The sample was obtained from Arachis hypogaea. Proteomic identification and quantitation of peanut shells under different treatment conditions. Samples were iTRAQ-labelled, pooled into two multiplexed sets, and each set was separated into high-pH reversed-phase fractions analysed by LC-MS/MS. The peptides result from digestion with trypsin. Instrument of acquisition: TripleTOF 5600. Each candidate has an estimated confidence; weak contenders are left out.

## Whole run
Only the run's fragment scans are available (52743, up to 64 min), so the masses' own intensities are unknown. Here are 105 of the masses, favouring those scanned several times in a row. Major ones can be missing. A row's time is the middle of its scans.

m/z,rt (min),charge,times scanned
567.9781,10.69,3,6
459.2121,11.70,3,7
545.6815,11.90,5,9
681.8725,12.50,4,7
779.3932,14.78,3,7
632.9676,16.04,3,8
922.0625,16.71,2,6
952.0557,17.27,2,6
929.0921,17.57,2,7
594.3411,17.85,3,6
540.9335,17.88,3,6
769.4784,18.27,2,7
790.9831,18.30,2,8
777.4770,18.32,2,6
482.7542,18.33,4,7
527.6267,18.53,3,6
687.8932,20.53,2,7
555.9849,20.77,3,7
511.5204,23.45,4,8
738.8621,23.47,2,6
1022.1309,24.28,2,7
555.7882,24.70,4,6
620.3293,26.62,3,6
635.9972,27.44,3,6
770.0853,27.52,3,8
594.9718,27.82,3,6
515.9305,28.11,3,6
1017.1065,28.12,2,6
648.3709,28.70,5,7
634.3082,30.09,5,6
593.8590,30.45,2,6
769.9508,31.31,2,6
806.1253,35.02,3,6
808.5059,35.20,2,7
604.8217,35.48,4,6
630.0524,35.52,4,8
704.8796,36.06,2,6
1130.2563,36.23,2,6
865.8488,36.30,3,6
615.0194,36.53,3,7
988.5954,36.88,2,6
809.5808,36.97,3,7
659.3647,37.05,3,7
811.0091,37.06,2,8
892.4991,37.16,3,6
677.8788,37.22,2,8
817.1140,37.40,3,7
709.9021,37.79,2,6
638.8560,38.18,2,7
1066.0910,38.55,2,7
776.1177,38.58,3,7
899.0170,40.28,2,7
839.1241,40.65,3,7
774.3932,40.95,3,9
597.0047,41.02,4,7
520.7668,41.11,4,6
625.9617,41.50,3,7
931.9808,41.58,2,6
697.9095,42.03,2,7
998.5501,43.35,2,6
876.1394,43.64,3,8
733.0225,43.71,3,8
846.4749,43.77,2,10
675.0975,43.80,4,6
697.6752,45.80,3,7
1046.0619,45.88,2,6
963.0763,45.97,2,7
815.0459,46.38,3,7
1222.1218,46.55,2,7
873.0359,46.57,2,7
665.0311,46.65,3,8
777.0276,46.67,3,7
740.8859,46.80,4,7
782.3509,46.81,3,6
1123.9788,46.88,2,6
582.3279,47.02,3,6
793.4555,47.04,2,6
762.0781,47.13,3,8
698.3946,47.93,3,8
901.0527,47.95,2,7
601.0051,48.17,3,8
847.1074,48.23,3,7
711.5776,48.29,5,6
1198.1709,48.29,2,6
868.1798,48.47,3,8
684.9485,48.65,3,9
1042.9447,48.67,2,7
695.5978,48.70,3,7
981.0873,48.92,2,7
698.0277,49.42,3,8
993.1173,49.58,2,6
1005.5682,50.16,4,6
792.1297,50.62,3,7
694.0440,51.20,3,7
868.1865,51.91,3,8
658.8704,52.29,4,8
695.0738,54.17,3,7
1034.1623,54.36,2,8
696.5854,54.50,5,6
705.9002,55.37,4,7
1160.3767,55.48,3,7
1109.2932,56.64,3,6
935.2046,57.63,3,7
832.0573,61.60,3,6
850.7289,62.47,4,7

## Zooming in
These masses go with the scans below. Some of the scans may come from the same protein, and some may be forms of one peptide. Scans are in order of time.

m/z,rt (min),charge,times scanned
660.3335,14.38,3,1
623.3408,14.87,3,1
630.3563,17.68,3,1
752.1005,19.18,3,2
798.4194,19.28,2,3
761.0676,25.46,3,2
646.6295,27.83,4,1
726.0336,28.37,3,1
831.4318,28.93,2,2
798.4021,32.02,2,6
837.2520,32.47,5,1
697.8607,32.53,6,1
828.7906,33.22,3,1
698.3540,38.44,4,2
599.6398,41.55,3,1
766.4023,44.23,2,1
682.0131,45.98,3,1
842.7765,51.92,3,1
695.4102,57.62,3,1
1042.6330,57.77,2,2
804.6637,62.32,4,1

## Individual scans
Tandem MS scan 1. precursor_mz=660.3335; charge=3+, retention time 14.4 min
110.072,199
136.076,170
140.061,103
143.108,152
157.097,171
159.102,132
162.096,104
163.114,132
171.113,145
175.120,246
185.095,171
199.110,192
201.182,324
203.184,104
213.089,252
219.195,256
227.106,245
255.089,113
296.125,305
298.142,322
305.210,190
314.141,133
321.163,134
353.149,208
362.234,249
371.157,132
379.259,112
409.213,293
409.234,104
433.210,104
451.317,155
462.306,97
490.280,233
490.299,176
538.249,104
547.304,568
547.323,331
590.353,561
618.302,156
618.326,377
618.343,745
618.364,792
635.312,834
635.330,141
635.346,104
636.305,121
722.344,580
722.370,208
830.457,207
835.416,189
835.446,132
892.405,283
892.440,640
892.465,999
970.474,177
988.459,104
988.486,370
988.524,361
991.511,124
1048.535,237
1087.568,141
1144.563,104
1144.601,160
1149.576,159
Peptide: [+304.2054]-GQGAPDTGVGLSPEAYR
Probability correct: 99%
Fragment ions:
| m/z | ion |
|---|---|
| 635.312 | y5 |
| 618.343 | b4 |
| 892.440 | y8 |
| 722.344 | y6 |
| 590.353 | a4 |
| 988.486 | b8 |
| 547.323 | b3 |
| 409.213 | y3 |
| 362.234 | b1 |
| 175.120 | y1 |
| 1048.535 | y10 |
| 305.210 | cleaved tag |
| 835.416 | y7 |
| 970.474 | b8-H2O |
| 490.299 | b2 |
| 136.076 | Imm-Y |
| 1144.601 | b10 |
| 1149.576 | y11 |
| 1087.568 | b9 |
| 371.157 | internal PDTG |
| 991.511 | y9 |
| 538.249 | y4 |
| 462.306 | a2 |

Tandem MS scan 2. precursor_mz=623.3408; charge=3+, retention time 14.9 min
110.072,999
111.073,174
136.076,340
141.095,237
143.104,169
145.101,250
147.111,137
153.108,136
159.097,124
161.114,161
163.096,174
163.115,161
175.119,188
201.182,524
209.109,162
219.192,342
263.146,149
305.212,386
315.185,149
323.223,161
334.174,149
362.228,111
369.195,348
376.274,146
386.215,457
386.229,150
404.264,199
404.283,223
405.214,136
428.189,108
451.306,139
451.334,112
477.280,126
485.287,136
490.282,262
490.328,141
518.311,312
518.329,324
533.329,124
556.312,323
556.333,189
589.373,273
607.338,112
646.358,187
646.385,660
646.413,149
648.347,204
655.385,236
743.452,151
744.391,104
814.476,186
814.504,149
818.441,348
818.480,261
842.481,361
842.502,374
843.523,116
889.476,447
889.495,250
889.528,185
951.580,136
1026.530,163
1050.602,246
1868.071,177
Peptide: [+304.2054]-VNAGPVHAYVAVPGGR
Probability correct: 99%
Fragment ions:
| m/z | ion |
|---|---|
| 110.072 | Imm-H |
| 646.385 | b4 |
| 386.215 | y4 |
| 305.212 | cleaved tag |
| 842.502 | b6 |
| 369.195 | y4-NH3 |
| 818.441 | y8 |
| 136.076 | Imm-Y |
| 518.329 | b2 |
| 556.312 | y6 |
| 490.282 | b7^2+ |
| 889.495 | y9 |
| 1050.602 | b8 |
| 655.385 | y7 |
| 404.283 | b1 |
| 648.347 | b10-NH3^2+ |
| 175.119 | y1 |
| 1026.530 | y10 |
| 490.328 | a2 |
| 485.287 | y5 |
| 405.214 | internal AYVA |
| 607.338 | b9^2+ |

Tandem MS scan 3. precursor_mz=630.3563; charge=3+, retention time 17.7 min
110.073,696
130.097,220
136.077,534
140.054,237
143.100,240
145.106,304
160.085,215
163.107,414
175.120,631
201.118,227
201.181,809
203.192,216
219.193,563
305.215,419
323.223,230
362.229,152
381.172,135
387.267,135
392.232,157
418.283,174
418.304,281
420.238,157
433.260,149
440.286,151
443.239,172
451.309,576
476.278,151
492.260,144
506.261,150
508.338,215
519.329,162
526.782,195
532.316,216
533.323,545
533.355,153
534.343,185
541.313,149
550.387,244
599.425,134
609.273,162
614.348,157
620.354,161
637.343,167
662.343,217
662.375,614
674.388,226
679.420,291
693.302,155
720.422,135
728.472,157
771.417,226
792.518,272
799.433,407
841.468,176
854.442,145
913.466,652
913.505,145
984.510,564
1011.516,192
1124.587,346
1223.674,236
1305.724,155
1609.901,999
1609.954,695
Peptide: [+304.2054]-LDEHNAILEVK[+304.2054]
Probability correct: 99%
Fragment ions:
| m/z | ion |
|---|---|
| 110.073 | Imm-H |
| 913.466 | b5 |
| 662.375 | b3 |
| 984.510 | b6 |
| 533.323 | b2 |
| 305.215 | cleaved tag |
| 799.433 | b4 |
| 679.420 | y3 |
| 418.304 | b1 |
| 792.518 | y4 |
| 550.387 | y2 |
| 533.355 | y2-NH3 |

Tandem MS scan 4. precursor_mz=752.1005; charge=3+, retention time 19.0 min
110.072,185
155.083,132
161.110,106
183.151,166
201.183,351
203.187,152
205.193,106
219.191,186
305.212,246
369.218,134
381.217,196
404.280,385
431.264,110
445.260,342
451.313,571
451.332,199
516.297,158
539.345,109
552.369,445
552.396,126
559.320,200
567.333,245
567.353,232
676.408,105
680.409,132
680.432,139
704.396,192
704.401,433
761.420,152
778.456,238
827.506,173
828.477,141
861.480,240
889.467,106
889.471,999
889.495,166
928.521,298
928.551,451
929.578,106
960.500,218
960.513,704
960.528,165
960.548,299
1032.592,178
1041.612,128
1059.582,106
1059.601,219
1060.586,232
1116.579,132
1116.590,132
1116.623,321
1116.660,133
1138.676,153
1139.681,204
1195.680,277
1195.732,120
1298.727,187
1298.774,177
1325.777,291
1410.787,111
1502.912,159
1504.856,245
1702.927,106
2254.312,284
Peptide: [+304.2054]-VYHGQAVGPITFQTK[+304.2054]
Probability correct: 99%
Fragment ions:
| m/z | ion |
|---|---|
| 889.471 | b5 |
| 451.313 | y1 |
| 928.551 | y5 |
| 552.369 | y2 |
| 704.401 | b3 |
| 404.280 | b1 |
| 1116.623 | b8 |
| 1195.680 | y8 |
| 305.212 | cleaved tag |
| 567.353 | b2 |
| 1139.681 | y7 M+1 |
| 381.217 | b4^2+ |
| 110.072 | Imm-H |
| 827.506 | y4 |
| 960.528 | b6 |
| 1138.676 | y7 |
| 761.420 | b4 |
| 680.432 | y3 |
| 155.083 | internal GP |
| 1041.612 | y6 |
| 1410.787 | b11-NH3 |
| 539.345 | a2 |
| 1059.582 | b7 |
| 1702.927 | b13 |
| 676.408 | a3 |

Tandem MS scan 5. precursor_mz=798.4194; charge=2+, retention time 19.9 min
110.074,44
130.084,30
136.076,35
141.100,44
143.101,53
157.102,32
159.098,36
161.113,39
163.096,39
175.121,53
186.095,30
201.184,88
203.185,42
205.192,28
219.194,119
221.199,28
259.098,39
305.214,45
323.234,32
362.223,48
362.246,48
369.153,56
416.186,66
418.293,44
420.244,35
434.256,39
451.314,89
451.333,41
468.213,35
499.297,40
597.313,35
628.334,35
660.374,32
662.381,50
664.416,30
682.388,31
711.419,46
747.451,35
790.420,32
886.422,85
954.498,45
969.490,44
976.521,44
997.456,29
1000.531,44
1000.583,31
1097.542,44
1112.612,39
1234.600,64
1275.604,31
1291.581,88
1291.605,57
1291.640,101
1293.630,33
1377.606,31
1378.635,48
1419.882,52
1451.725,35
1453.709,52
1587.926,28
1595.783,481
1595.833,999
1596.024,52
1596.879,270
Peptide: [+304.2054]-GHEEELFQFR
Probability correct: 90%
Fragment ions:
| m/z | ion |
|---|---|
| 1595.833 | prec |
| 886.422 | b5 |
| 1234.600 | y9 |
| 175.121 | y1 |
| 305.214 | cleaved tag |
| 1097.542 | y8 |
| 110.074 | Imm-H |
| 499.297 | b2 |
| 597.313 | y4 |
| 628.334 | b3 |

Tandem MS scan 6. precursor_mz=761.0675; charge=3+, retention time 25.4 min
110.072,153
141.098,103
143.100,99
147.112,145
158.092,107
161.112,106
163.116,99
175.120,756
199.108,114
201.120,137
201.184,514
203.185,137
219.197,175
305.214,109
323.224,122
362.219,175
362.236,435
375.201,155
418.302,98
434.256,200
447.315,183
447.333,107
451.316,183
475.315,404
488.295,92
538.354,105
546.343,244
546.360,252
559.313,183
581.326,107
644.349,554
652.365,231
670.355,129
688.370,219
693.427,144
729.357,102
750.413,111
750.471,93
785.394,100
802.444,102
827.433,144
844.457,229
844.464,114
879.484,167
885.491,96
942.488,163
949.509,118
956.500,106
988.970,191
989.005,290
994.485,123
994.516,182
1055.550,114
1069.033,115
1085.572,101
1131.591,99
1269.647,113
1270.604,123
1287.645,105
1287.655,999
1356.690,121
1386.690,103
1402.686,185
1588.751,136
Peptide: [+304.2054]-GLAFGEN[+0.9840]GASLDREALAER
Probability correct: 98%
Fragment ions:
| m/z | ion |
|---|---|
| 1287.655 | y12 |
| 175.120 | y1 |
| 362.236 | b1 |
| 475.315 | b2 |
| 546.360 | b3 |
| 688.370 | y6 |
| 1402.686 | y13 |
| 447.315 | a2 |
| 559.313 | y5 |
| 994.516 | b7 |
| 879.484 | b6 |
| 375.201 | y3 |
| 693.427 | b4 |
| 827.433 | y7-NH3 |
| 1588.751 | y15 |
| 670.355 | y6-H2O |
| 1055.550 | y9-NH3 |
| 844.464 | y7 |
| 1269.647 | y12-H2O |
| 305.214 | cleaved tag |
| 158.092 | y1-NH3 |

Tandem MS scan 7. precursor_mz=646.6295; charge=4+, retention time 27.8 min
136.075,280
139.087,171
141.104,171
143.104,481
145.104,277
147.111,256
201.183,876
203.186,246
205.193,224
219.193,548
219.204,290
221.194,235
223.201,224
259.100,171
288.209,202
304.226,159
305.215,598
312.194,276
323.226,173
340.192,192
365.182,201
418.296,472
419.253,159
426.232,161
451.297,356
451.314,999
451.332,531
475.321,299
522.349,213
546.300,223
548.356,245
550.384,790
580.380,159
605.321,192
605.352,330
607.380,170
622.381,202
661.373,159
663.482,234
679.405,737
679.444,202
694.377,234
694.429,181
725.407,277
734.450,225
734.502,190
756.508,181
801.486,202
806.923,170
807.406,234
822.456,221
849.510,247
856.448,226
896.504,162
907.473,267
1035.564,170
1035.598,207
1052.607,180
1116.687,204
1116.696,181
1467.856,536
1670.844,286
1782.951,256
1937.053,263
Peptide: [+304.2054]-LGFGLGADK[+304.2054]PPTSALVK[+304.2054]
Probability correct: 99%
Fragment ions:
| m/z | ion |
|---|---|
| 451.314 | y1 |
| 550.384 | y2 |
| 679.405 | b4 |
| 1467.856 | b9 |
| 418.296 | b1 |
| 475.321 | b2 |
| 849.510 | b6 |
| 663.482 | y3 |
| 734.450 | b9^2+ |
| 622.381 | b3 |
| 734.502 | y4 |
| 1116.696 | y8 |
| 1035.564 | b8 |

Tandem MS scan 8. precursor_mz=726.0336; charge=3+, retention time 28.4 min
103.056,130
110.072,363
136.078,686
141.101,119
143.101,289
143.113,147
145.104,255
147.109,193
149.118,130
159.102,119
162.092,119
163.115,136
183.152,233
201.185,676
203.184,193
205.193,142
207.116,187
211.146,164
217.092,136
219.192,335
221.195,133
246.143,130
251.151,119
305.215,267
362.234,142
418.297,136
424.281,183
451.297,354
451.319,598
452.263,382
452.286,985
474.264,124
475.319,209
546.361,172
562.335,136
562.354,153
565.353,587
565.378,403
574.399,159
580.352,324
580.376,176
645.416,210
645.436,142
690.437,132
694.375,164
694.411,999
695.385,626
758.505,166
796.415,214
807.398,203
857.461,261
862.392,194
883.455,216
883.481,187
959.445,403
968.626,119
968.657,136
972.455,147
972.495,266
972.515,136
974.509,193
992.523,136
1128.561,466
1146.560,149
Peptide: [+304.2054]-FIEYDSSFSTDEK[+304.2054]
Probability correct: 99%
Fragment ions:
| m/z | ion |
|---|---|
| 694.411 | b3 |
| 452.286 | b1 |
| 136.078 | Imm-Y |
| 695.385 | y3 |
| 451.319 | y1 |
| 1128.561 | b7-H2O |
| 580.352 | y2 |
| 972.495 | b5 |
| 857.461 | b4 |
| 883.455 | y5 |
| 424.281 | a1 |
| 562.354 | y2-H2O |
| 1146.560 | b7 |

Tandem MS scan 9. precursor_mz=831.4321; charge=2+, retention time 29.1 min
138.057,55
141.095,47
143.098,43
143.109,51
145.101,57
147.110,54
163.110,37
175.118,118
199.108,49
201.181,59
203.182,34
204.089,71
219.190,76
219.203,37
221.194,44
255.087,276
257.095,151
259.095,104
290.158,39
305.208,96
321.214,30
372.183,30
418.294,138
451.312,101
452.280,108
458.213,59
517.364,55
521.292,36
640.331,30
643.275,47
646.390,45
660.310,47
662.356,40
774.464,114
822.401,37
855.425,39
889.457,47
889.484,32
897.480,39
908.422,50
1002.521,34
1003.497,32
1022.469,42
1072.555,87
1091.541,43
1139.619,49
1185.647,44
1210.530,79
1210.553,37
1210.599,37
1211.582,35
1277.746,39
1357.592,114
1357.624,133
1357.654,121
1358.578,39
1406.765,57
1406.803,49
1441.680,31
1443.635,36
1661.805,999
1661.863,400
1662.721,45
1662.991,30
Peptide: [+304.2054]-FSTNTFPSWDR
Probability correct: 90%
Fragment ions:
| m/z | ion |
|---|---|
| 175.118 | y1 |
| 452.280 | b1 |
| 458.213 | y3-H2O |
| 908.422 | y7 |
| 643.275 | y5-NH3 |
| 660.310 | y5 |
| 1022.469 | y8 |
| 1210.553 | y10 |
| 822.401 | prec-H2O^2+ |
| 1002.521 | b6 |

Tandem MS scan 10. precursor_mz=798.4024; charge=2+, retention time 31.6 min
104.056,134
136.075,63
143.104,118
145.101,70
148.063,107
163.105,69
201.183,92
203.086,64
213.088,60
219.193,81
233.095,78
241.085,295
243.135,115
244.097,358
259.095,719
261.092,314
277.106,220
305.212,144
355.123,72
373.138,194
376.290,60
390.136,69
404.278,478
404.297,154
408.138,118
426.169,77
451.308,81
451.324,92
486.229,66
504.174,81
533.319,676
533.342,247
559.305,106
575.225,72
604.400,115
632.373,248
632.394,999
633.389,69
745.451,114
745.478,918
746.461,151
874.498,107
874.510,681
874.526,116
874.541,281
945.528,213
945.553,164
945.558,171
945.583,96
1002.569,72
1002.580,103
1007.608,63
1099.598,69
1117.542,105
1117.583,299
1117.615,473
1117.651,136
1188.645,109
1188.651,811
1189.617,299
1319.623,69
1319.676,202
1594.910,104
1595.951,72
Peptide: [+304.2054]-VEVIEAGDAMEE
Probability correct: 99%
Fragment ions:
| m/z | ion |
|---|---|
| 632.394 | b3 |
| 745.478 | b4 |
| 259.095 | y2-H2O |
| 533.319 | b2 |
| 404.278 | b1 |
| 1117.615 | b8 |
| 261.092 | internal ME |
| 277.106 | y2 |
| 1319.676 | b10 |
| 373.138 | internal EAGD |
| 945.558 | b6 |
| 305.212 | cleaved tag |
| 104.056 | Imm-M |
| 408.138 | y3 |
| 874.526 | b5 |
| 243.135 | internal IE |
| 604.400 | a3 |
| 1188.645 | b9 |
| 148.063 | y1 |
| 1002.580 | b7 |
| 233.095 | internal ME-CO |
| 390.136 | y3-H2O |
| 1099.598 | b8-H2O |
| 203.086 | internal AM |
| 376.290 | a1 |

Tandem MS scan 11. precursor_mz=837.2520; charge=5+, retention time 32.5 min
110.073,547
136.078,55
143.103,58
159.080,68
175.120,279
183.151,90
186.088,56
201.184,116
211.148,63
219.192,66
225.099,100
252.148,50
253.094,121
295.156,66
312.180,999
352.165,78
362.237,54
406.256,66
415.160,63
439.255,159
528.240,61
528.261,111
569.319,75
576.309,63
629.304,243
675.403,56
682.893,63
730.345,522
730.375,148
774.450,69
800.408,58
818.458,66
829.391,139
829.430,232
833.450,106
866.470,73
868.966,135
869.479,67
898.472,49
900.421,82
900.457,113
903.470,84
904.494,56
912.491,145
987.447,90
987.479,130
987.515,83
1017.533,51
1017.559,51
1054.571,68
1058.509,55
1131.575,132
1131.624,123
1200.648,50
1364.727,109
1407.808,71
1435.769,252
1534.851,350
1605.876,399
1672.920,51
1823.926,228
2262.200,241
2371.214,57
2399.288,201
Peptide: [+304.2054]-TYVTERPVNAVAMSPLLDHVVIGGGQDASAVTTTDHR
Probability correct: 99%
Fragment ions:
| m/z | ion |
|---|---|
| 312.180 | y2 |
| 110.073 | Imm-H |
| 730.345 | y6 |
| 1605.876 | b12 |
| 1534.851 | b11 |
| 175.120 | y1 |
| 1435.769 | b10 |
| 629.304 | y5 |
| 2262.200 | b18 |
| 829.430 | y7 |
| 2399.288 | b19 |
| 439.255 | internal PLLD |
| 912.491 | b14^2+ |
| 868.966 | b13^2+ |
| 1131.575 | y22^2+ |
| 987.479 | y9 |
| 1131.624 | b18^2+ |
| 253.094 | internal DH |
| 900.457 | y8 |
| 528.261 | y4 |
| 1364.727 | b9 |
| 833.450 | b20^3+ |
| 225.099 | internal DH-CO |
| 903.470 | b14-H2O^2+ |
| 569.319 | b2 |
| 866.470 | b21^3+ |
| 1054.571 | b6 |
| 295.156 | y2-NH3 |
| 406.256 | b1 |
| 576.309 | internal PLLDH |
| 186.088 | internal NA |
| 1058.509 | y10 |
| 136.078 | Imm-Y |
| 1017.559 | b16^2+ |
| 898.472 | b5 |

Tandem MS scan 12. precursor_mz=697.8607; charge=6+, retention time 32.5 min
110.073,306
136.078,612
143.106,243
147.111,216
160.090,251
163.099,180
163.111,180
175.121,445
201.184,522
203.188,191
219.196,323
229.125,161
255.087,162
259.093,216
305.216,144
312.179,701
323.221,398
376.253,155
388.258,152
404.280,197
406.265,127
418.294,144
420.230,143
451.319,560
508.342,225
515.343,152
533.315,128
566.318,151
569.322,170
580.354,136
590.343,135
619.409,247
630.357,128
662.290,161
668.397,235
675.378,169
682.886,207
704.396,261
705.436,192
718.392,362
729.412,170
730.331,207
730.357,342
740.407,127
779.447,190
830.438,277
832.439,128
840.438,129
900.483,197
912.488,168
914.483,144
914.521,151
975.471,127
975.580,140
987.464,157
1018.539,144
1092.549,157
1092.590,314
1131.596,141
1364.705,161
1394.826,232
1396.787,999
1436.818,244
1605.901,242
Same neutral mass as scan 11, in a different charge state and at about the same time. Recurring here: scan 11's b1, b2, b12, b14^2+, y1, y2 and y6.
Peptide: [+304.2054]-TYVTERPVNAVAMSPLLDHVVIGGGQDASAVTTTDHR
Probability correct: 90%
Fragment ions:
| m/z | ion |
|---|---|
| 312.179 | y2 |
| 136.078 | Imm-Y |
| 175.121 | y1 |
| 718.392 | b10^2+ |
| 730.357 | y6 |
| 110.073 | Imm-H |
| 1605.901 | b12 |
| 668.397 | b3 |
| 682.886 | b9^2+ |
| 569.322 | b2 |
| 912.488 | b14^2+ |
| 305.216 | cleaved tag |
| 1131.596 | b18^2+ |
| 406.265 | b1 |

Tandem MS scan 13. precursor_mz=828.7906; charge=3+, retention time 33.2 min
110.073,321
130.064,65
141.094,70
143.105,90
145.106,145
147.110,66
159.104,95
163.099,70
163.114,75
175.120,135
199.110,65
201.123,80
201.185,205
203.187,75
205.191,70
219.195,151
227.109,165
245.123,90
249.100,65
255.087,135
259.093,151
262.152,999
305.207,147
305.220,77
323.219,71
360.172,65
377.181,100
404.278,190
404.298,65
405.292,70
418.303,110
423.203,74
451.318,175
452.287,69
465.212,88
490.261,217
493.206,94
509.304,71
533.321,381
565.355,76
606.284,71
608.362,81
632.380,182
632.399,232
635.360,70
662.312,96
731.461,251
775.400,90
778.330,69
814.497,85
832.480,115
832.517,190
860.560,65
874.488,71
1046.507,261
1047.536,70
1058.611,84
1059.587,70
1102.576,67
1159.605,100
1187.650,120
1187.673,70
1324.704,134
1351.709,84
Peptide: [+304.2054]-GFVTGSTDTSLWTVYNK[+304.2054]
Probability correct: 90%
Fragment ions:
| m/z | ion |
|---|---|
| 451.318 | y1 |
| 608.362 | b3 |
| 565.355 | y2 |
| 509.304 | b2 |

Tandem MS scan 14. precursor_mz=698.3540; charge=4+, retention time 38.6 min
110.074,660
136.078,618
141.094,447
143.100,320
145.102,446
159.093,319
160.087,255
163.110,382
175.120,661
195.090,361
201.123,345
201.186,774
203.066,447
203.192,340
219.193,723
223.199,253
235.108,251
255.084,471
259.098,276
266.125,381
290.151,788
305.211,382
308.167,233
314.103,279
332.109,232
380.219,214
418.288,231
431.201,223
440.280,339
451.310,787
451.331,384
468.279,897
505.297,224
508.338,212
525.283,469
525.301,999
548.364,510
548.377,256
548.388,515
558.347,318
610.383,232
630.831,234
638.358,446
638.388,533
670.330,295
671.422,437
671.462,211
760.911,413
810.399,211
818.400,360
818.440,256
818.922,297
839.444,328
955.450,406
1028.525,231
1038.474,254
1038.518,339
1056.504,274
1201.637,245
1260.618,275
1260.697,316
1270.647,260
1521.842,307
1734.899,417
Peptide: [+304.2054]-YGLSDDTVDFIGHAIALHRDDR
Probability correct: 90%
Fragment ions:
| m/z | ion |
|---|---|
| 525.301 | b2 |
| 468.279 | b1 |
| 290.151 | y2 |
| 175.120 | y1 |
| 110.074 | Imm-H |
| 136.078 | Imm-Y |
| 638.388 | b3 |
| 525.283 | y9-NH3^2+ |
| 1734.899 | y15 |
| 760.911 | y13^2+ |
| 955.450 | b6 |
| 266.125 | internal GHA |
| 1038.518 | b7-H2O |
| 440.280 | a1 |
| 314.103 | internal DDT-H2O |
| 1056.504 | b7 |
| 818.440 | y14^2+ |
| 630.831 | y11^2+ |
| 332.109 | internal DDT |
| 610.383 | a3 |
| 1028.525 | a7 |

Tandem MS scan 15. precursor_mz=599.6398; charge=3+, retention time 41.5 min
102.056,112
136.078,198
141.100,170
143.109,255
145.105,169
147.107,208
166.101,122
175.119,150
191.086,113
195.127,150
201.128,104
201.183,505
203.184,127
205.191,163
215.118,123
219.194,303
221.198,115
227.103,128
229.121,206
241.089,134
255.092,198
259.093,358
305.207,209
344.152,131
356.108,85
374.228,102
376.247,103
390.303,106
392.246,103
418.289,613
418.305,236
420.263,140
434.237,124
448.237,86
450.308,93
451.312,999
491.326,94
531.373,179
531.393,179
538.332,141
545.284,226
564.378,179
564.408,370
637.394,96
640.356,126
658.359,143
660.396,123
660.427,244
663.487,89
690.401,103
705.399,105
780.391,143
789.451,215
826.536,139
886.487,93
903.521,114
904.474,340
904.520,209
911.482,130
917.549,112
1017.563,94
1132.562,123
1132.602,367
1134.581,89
Peptide: [+304.2054]-SVFGSEVELPWSR
Probability correct: 90%
Fragment ions:
| m/z | ion |
|---|---|
| 545.284 | y4 |
| 175.119 | y1 |
| 911.482 | b6 |
| 640.356 | y5-H2O |
| 102.056 | Imm-E |
| 392.246 | b1 |
| 886.487 | y7 |
| 448.237 | y3 |

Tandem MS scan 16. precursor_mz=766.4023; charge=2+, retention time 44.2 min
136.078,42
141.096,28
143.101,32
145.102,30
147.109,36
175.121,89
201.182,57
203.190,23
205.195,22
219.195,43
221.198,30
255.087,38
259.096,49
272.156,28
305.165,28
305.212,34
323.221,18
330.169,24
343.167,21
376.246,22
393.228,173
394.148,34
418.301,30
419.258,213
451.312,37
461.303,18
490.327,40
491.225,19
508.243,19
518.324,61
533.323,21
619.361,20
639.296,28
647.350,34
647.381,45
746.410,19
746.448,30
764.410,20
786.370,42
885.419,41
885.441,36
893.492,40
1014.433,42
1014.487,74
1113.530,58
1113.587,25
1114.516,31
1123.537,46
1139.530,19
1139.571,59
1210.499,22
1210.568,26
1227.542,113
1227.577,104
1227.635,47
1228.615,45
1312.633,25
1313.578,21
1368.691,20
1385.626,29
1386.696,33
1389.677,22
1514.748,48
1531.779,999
Peptide: [+304.2054]-NVEVFMDAFR
Probability correct: 99%
Fragment ions:
| m/z | ion |
|---|---|
| 419.258 | b1 |
| 393.228 | y3 |
| 175.121 | y1 |
| 1014.487 | y8 |
| 518.324 | b2 |
| 1139.571 | b7 |
| 1113.530 | y9 |
| 786.370 | y6 |
| 885.419 | y7 |
| 893.492 | b5 |
| 490.327 | a2 |
| 305.212 | cleaved tag |
| 394.148 | internal FMD |
| 746.448 | b4 |
| 305.165 | y2-NH3 |
| 639.296 | y5 |
| 619.361 | a3 |
| 508.243 | y4 |
| 491.225 | y4-NH3 |

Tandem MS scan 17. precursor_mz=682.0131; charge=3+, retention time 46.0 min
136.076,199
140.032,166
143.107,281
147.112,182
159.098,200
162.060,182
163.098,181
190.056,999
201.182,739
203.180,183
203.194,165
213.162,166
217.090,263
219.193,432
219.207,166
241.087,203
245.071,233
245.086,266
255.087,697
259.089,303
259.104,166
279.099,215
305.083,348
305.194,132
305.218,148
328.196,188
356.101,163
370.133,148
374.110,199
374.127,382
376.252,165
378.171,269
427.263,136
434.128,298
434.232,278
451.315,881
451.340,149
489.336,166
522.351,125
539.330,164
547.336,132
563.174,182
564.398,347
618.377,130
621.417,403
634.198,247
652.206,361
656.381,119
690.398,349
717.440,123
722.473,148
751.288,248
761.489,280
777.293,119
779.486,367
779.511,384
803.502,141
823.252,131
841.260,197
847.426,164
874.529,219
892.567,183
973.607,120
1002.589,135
Peptide: [+42.0106]-M[+15.9949]DEEYDVIVLGTGLK[+304.2054]
Probability correct: 99%
Fragment ions:
| m/z | ion |
|---|---|
| 190.056 | b1 |
| 451.315 | y1 |
| 621.417 | y3 |
| 779.486 | y5 |
| 305.083 | b2 |
| 564.398 | y2 |
| 434.128 | b3 |
| 761.489 | y5-H2O |
| 136.076 | Imm-Y |
| 841.260 | b6 |
| 892.567 | y6 |
| 162.060 | a1 |
| 563.174 | b4 |
| 722.473 | y4 |
| 823.252 | b6-H2O |

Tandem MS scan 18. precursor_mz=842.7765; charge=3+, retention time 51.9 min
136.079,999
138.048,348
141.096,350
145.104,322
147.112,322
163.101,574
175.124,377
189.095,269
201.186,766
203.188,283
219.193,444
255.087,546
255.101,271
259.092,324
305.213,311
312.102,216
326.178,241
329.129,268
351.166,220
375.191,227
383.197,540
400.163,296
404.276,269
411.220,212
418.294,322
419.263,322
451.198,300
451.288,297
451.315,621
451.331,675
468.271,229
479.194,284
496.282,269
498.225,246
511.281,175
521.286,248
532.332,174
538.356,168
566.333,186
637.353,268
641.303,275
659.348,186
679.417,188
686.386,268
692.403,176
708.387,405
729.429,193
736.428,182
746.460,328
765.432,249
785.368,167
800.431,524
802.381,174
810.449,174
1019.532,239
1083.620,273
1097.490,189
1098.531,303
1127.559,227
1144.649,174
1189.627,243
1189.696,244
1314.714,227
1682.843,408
Peptide: [+304.2054]-NATTNMC[+57.0215]SPRFTSK[+304.2054]FR
Probability correct: 15%
Lower-ranked matches: [+304.2054]-NFAAGMSGGIAYVLDMDGK[+304.2054] isolated at M+1 (10%); something else (75%)
Fragment ions (first sequence):
| m/z | ion |
|---|---|
| 419.263 | b1 |
| 305.213 | cleaved tag |
| 1097.490 | b7 |

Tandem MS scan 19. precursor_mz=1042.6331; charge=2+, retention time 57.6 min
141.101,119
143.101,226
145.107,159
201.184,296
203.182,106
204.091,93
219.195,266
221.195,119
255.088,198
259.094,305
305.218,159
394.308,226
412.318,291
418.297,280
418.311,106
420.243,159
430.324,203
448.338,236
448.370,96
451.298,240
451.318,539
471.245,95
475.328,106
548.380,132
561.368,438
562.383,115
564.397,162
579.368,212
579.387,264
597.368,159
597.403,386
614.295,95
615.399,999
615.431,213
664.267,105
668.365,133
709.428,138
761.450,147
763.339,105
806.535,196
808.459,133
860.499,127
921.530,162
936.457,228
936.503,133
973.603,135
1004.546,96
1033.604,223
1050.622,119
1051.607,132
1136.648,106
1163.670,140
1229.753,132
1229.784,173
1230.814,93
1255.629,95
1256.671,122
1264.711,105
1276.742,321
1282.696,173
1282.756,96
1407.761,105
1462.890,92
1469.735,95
Peptide: [+304.2054]-LGFSVLELDELLK[+304.2054]
Probability correct: 99%
Fragment ions:
| m/z | ion |
|---|---|
| 451.318 | y1 |
| 1276.742 | y8 |
| 418.297 | b1 |
| 1033.604 | prec-H2O^2+ |
| 806.535 | y4 |
| 564.397 | y2 |
| 1163.670 | y7 |
| 709.428 | b4 |
| 1050.622 | b7 |
| 475.328 | b2 |
| 1407.761 | b10 |
| 471.245 | internal LELD |
| 1462.890 | y10 |

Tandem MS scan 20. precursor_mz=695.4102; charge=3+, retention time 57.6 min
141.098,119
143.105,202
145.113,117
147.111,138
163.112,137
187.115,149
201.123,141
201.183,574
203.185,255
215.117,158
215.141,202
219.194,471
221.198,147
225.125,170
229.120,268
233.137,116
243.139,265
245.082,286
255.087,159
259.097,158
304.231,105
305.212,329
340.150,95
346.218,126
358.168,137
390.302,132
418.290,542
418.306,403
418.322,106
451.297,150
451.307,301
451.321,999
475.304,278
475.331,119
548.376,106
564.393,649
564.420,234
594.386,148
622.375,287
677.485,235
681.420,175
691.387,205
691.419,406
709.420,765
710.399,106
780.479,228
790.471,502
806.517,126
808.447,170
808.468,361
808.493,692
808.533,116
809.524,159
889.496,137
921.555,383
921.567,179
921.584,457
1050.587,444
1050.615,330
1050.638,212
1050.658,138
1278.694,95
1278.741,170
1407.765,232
The same neutral mass as scan 19, in a different charge state and at about the same time. Shared peaks include that scan's b1, b4, b7, b10, y1, y2 and y4.
Peptide: [+304.2054]-LGFSVLELDELLK[+304.2054]
Probability correct: 99%
Fragment ions:
| m/z | ion |
|---|---|
| 451.321 | y1 |
| 709.420 | b4 |
| 808.493 | b5 |
| 564.393 | y2 |
| 418.290 | b1 |
| 790.471 | b5-H2O |
| 691.419 | b4-H2O |
| 921.555 | y5 |
| 1050.615 | b7 |
| 305.212 | cleaved tag |
| 622.375 | b3 |
| 229.120 | internal LD |
| 677.485 | y3 |
| 1407.765 | b10 |
| 921.567 | b6 |
| 681.420 | a4 |
| 1278.741 | b9 |
| 594.386 | a3 |
| 201.123 | internal LD-CO |
| 390.302 | a1 |
| 806.517 | y4 |

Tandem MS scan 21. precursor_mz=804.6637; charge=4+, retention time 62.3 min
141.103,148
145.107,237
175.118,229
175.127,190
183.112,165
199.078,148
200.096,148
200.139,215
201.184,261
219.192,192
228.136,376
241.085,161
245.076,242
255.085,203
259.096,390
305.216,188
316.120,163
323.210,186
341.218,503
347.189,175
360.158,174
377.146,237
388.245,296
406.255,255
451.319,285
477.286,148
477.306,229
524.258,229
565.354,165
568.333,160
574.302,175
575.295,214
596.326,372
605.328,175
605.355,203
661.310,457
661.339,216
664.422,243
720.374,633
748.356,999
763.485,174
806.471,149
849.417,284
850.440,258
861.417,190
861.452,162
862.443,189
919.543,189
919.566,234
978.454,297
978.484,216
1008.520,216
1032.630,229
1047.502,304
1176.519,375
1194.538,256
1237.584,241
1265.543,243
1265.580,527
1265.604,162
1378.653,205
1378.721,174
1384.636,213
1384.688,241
Peptide: [+304.2054]-TAQDEESEALLNLLFNDFLSSGQVDR
Probability correct: 99%
Fragment ions:
| m/z | ion |
|---|---|
| 748.356 | y7 |
| 720.374 | b4 |
| 1265.580 | b9 |
| 341.218 | internal LLN |
| 1176.519 | b8-H2O |
| 1047.502 | b7-H2O |
| 978.454 | b6 |
| 849.417 | b5 |
| 1194.538 | b8 |
| 406.255 | b1 |
| 1237.584 | y11 |
| 377.146 | internal FND |
| 175.118 | y1 |
| 477.306 | b2 |
| 661.339 | y6 |
| 1008.520 | y9 |
| 1384.636 | y12 |
| 1378.653 | b10 |
| 605.355 | b3 |
| 574.302 | y5 |
| 861.452 | y8 |

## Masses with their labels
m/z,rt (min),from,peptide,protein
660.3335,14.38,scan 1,[+304.2054]-GQGAPDTGVGLSPEAYR,RNA helicase (A0A445D3E6)
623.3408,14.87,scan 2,[+304.2054]-VNAGPVHAYVAVPGGR,3-dehydroquinate synthase (A0A445B392)
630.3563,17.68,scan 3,[+304.2054]-LDEHNAILEVK[+304.2054],Nuclear matrix constituent protein 1-like protein (A0A444WP11)
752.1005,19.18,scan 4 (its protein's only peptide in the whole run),[+304.2054]-VYHGQAVGPITFQTK[+304.2054],Sulfurtransferase (A0A444Y0H7) (rests on one peptide)
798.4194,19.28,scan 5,[+304.2054]-GHEEELFQFR,peptidylprolyl isomerase (A0A445DGU8)
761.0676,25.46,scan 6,[+304.2054]-GLAFGEN[+0.9840]GASLDREALAER,Nuclear matrix constituent protein 1-like protein (A0A444WP11)
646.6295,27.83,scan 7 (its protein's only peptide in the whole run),[+304.2054]-LGFGLGADK[+304.2054]PPTSALVK[+304.2054],AB hydrolase-1 domain-containing protein (A0A444X4J3) (rests on one peptide)
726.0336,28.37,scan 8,[+304.2054]-FIEYDSSFSTDEK[+304.2054],peptidylprolyl isomerase (A0A445DGU8)
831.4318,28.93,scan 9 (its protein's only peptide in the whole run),[+304.2054]-FSTNTFPSWDR,glutamate synthase (NADH) (A0A445CAS1) (rests on one peptide)
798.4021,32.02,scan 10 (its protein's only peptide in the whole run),[+304.2054]-VEVIEAGDAMEE,proteasome endopeptidase complex (A0A445D336) (rests on one peptide)
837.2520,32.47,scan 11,[+304.2054]-TYVTERPVNAVAMSPLLDHVVIGGGQDASAVTTTDHR,Eukaryotic translation initiation factor 3 subunit I (A0A444ZSN4)
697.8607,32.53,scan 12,[+304.2054]-TYVTERPVNAVAMSPLLDHVVIGGGQDASAVTTTDHR,Eukaryotic translation initiation factor 3 subunit I (A0A444ZSN4)
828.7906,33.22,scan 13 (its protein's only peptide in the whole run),[+304.2054]-GFVTGSTDTSLWTVYNK[+304.2054],"Phosphoribosylaminoimidazole-succinocarboxamide synthase, chloroplastic (A0A445B239) (rests on one peptide)"
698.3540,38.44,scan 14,[+304.2054]-YGLSDDTVDFIGHAIALHRDDR,Guanosine nucleotide diphosphate dissociation inhibitor (A0A444ZU42)
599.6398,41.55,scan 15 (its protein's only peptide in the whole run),[+304.2054]-SVFGSEVELPWSR,Conserved oligomeric Golgi complex subunit 1 (A0A445BGF8) (rests on one peptide)
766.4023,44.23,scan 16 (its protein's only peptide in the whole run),[+304.2054]-NVEVFMDAFR,E3 UFM1-protein ligase 1 homolog (A0A445A9Q6) (rests on one peptide)
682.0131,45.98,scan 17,[+42.0106]-M[+15.9949]DEEYDVIVLGTGLK[+304.2054],Guanosine nucleotide diphosphate dissociation inhibitor (A0A444ZU42)
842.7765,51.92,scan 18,[+304.2054]-NATTNMC[+57.0215]SPRFTSK[+304.2054]FR (only a guess),-
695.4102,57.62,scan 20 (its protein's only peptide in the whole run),[+304.2054]-LGFSVLELDELLK[+304.2054],Uncharacterized protein (A0A445CX98) (rests on one peptide)
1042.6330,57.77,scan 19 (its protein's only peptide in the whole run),[+304.2054]-LGFSVLELDELLK[+304.2054],Uncharacterized protein (A0A445CX98) (rests on one peptide)
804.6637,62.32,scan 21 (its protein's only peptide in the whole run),[+304.2054]-TAQDEESEALLNLLFNDFLSSGQVDR,Nucleoporin Nup133/Nup155-like N-terminal domain-containing protein (A0A445C2T7) (rests on one peptide)

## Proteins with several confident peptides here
- Scans 3 and 6: 2 peptides of Nuclear matrix constituent protein 1-like protein (Ahy_Scaffold8g108475, A0A444WP11). These scans cover residues 41-59 and 346-356 of its 1192 residues.
- Scans 5 and 8: 2 peptides of peptidylprolyl isomerase (Ahy_A04g019835, A0A445DGU8). These scans cover residues 310-319 and 426-438 of its 550 residues.
- Scans 14 and 17: 2 peptides of Guanosine nucleotide diphosphate dissociation inhibitor (Ahy_B03g062363, A0A444ZU42). These scans cover residues 1-15 and 187-208 of its 457 residues.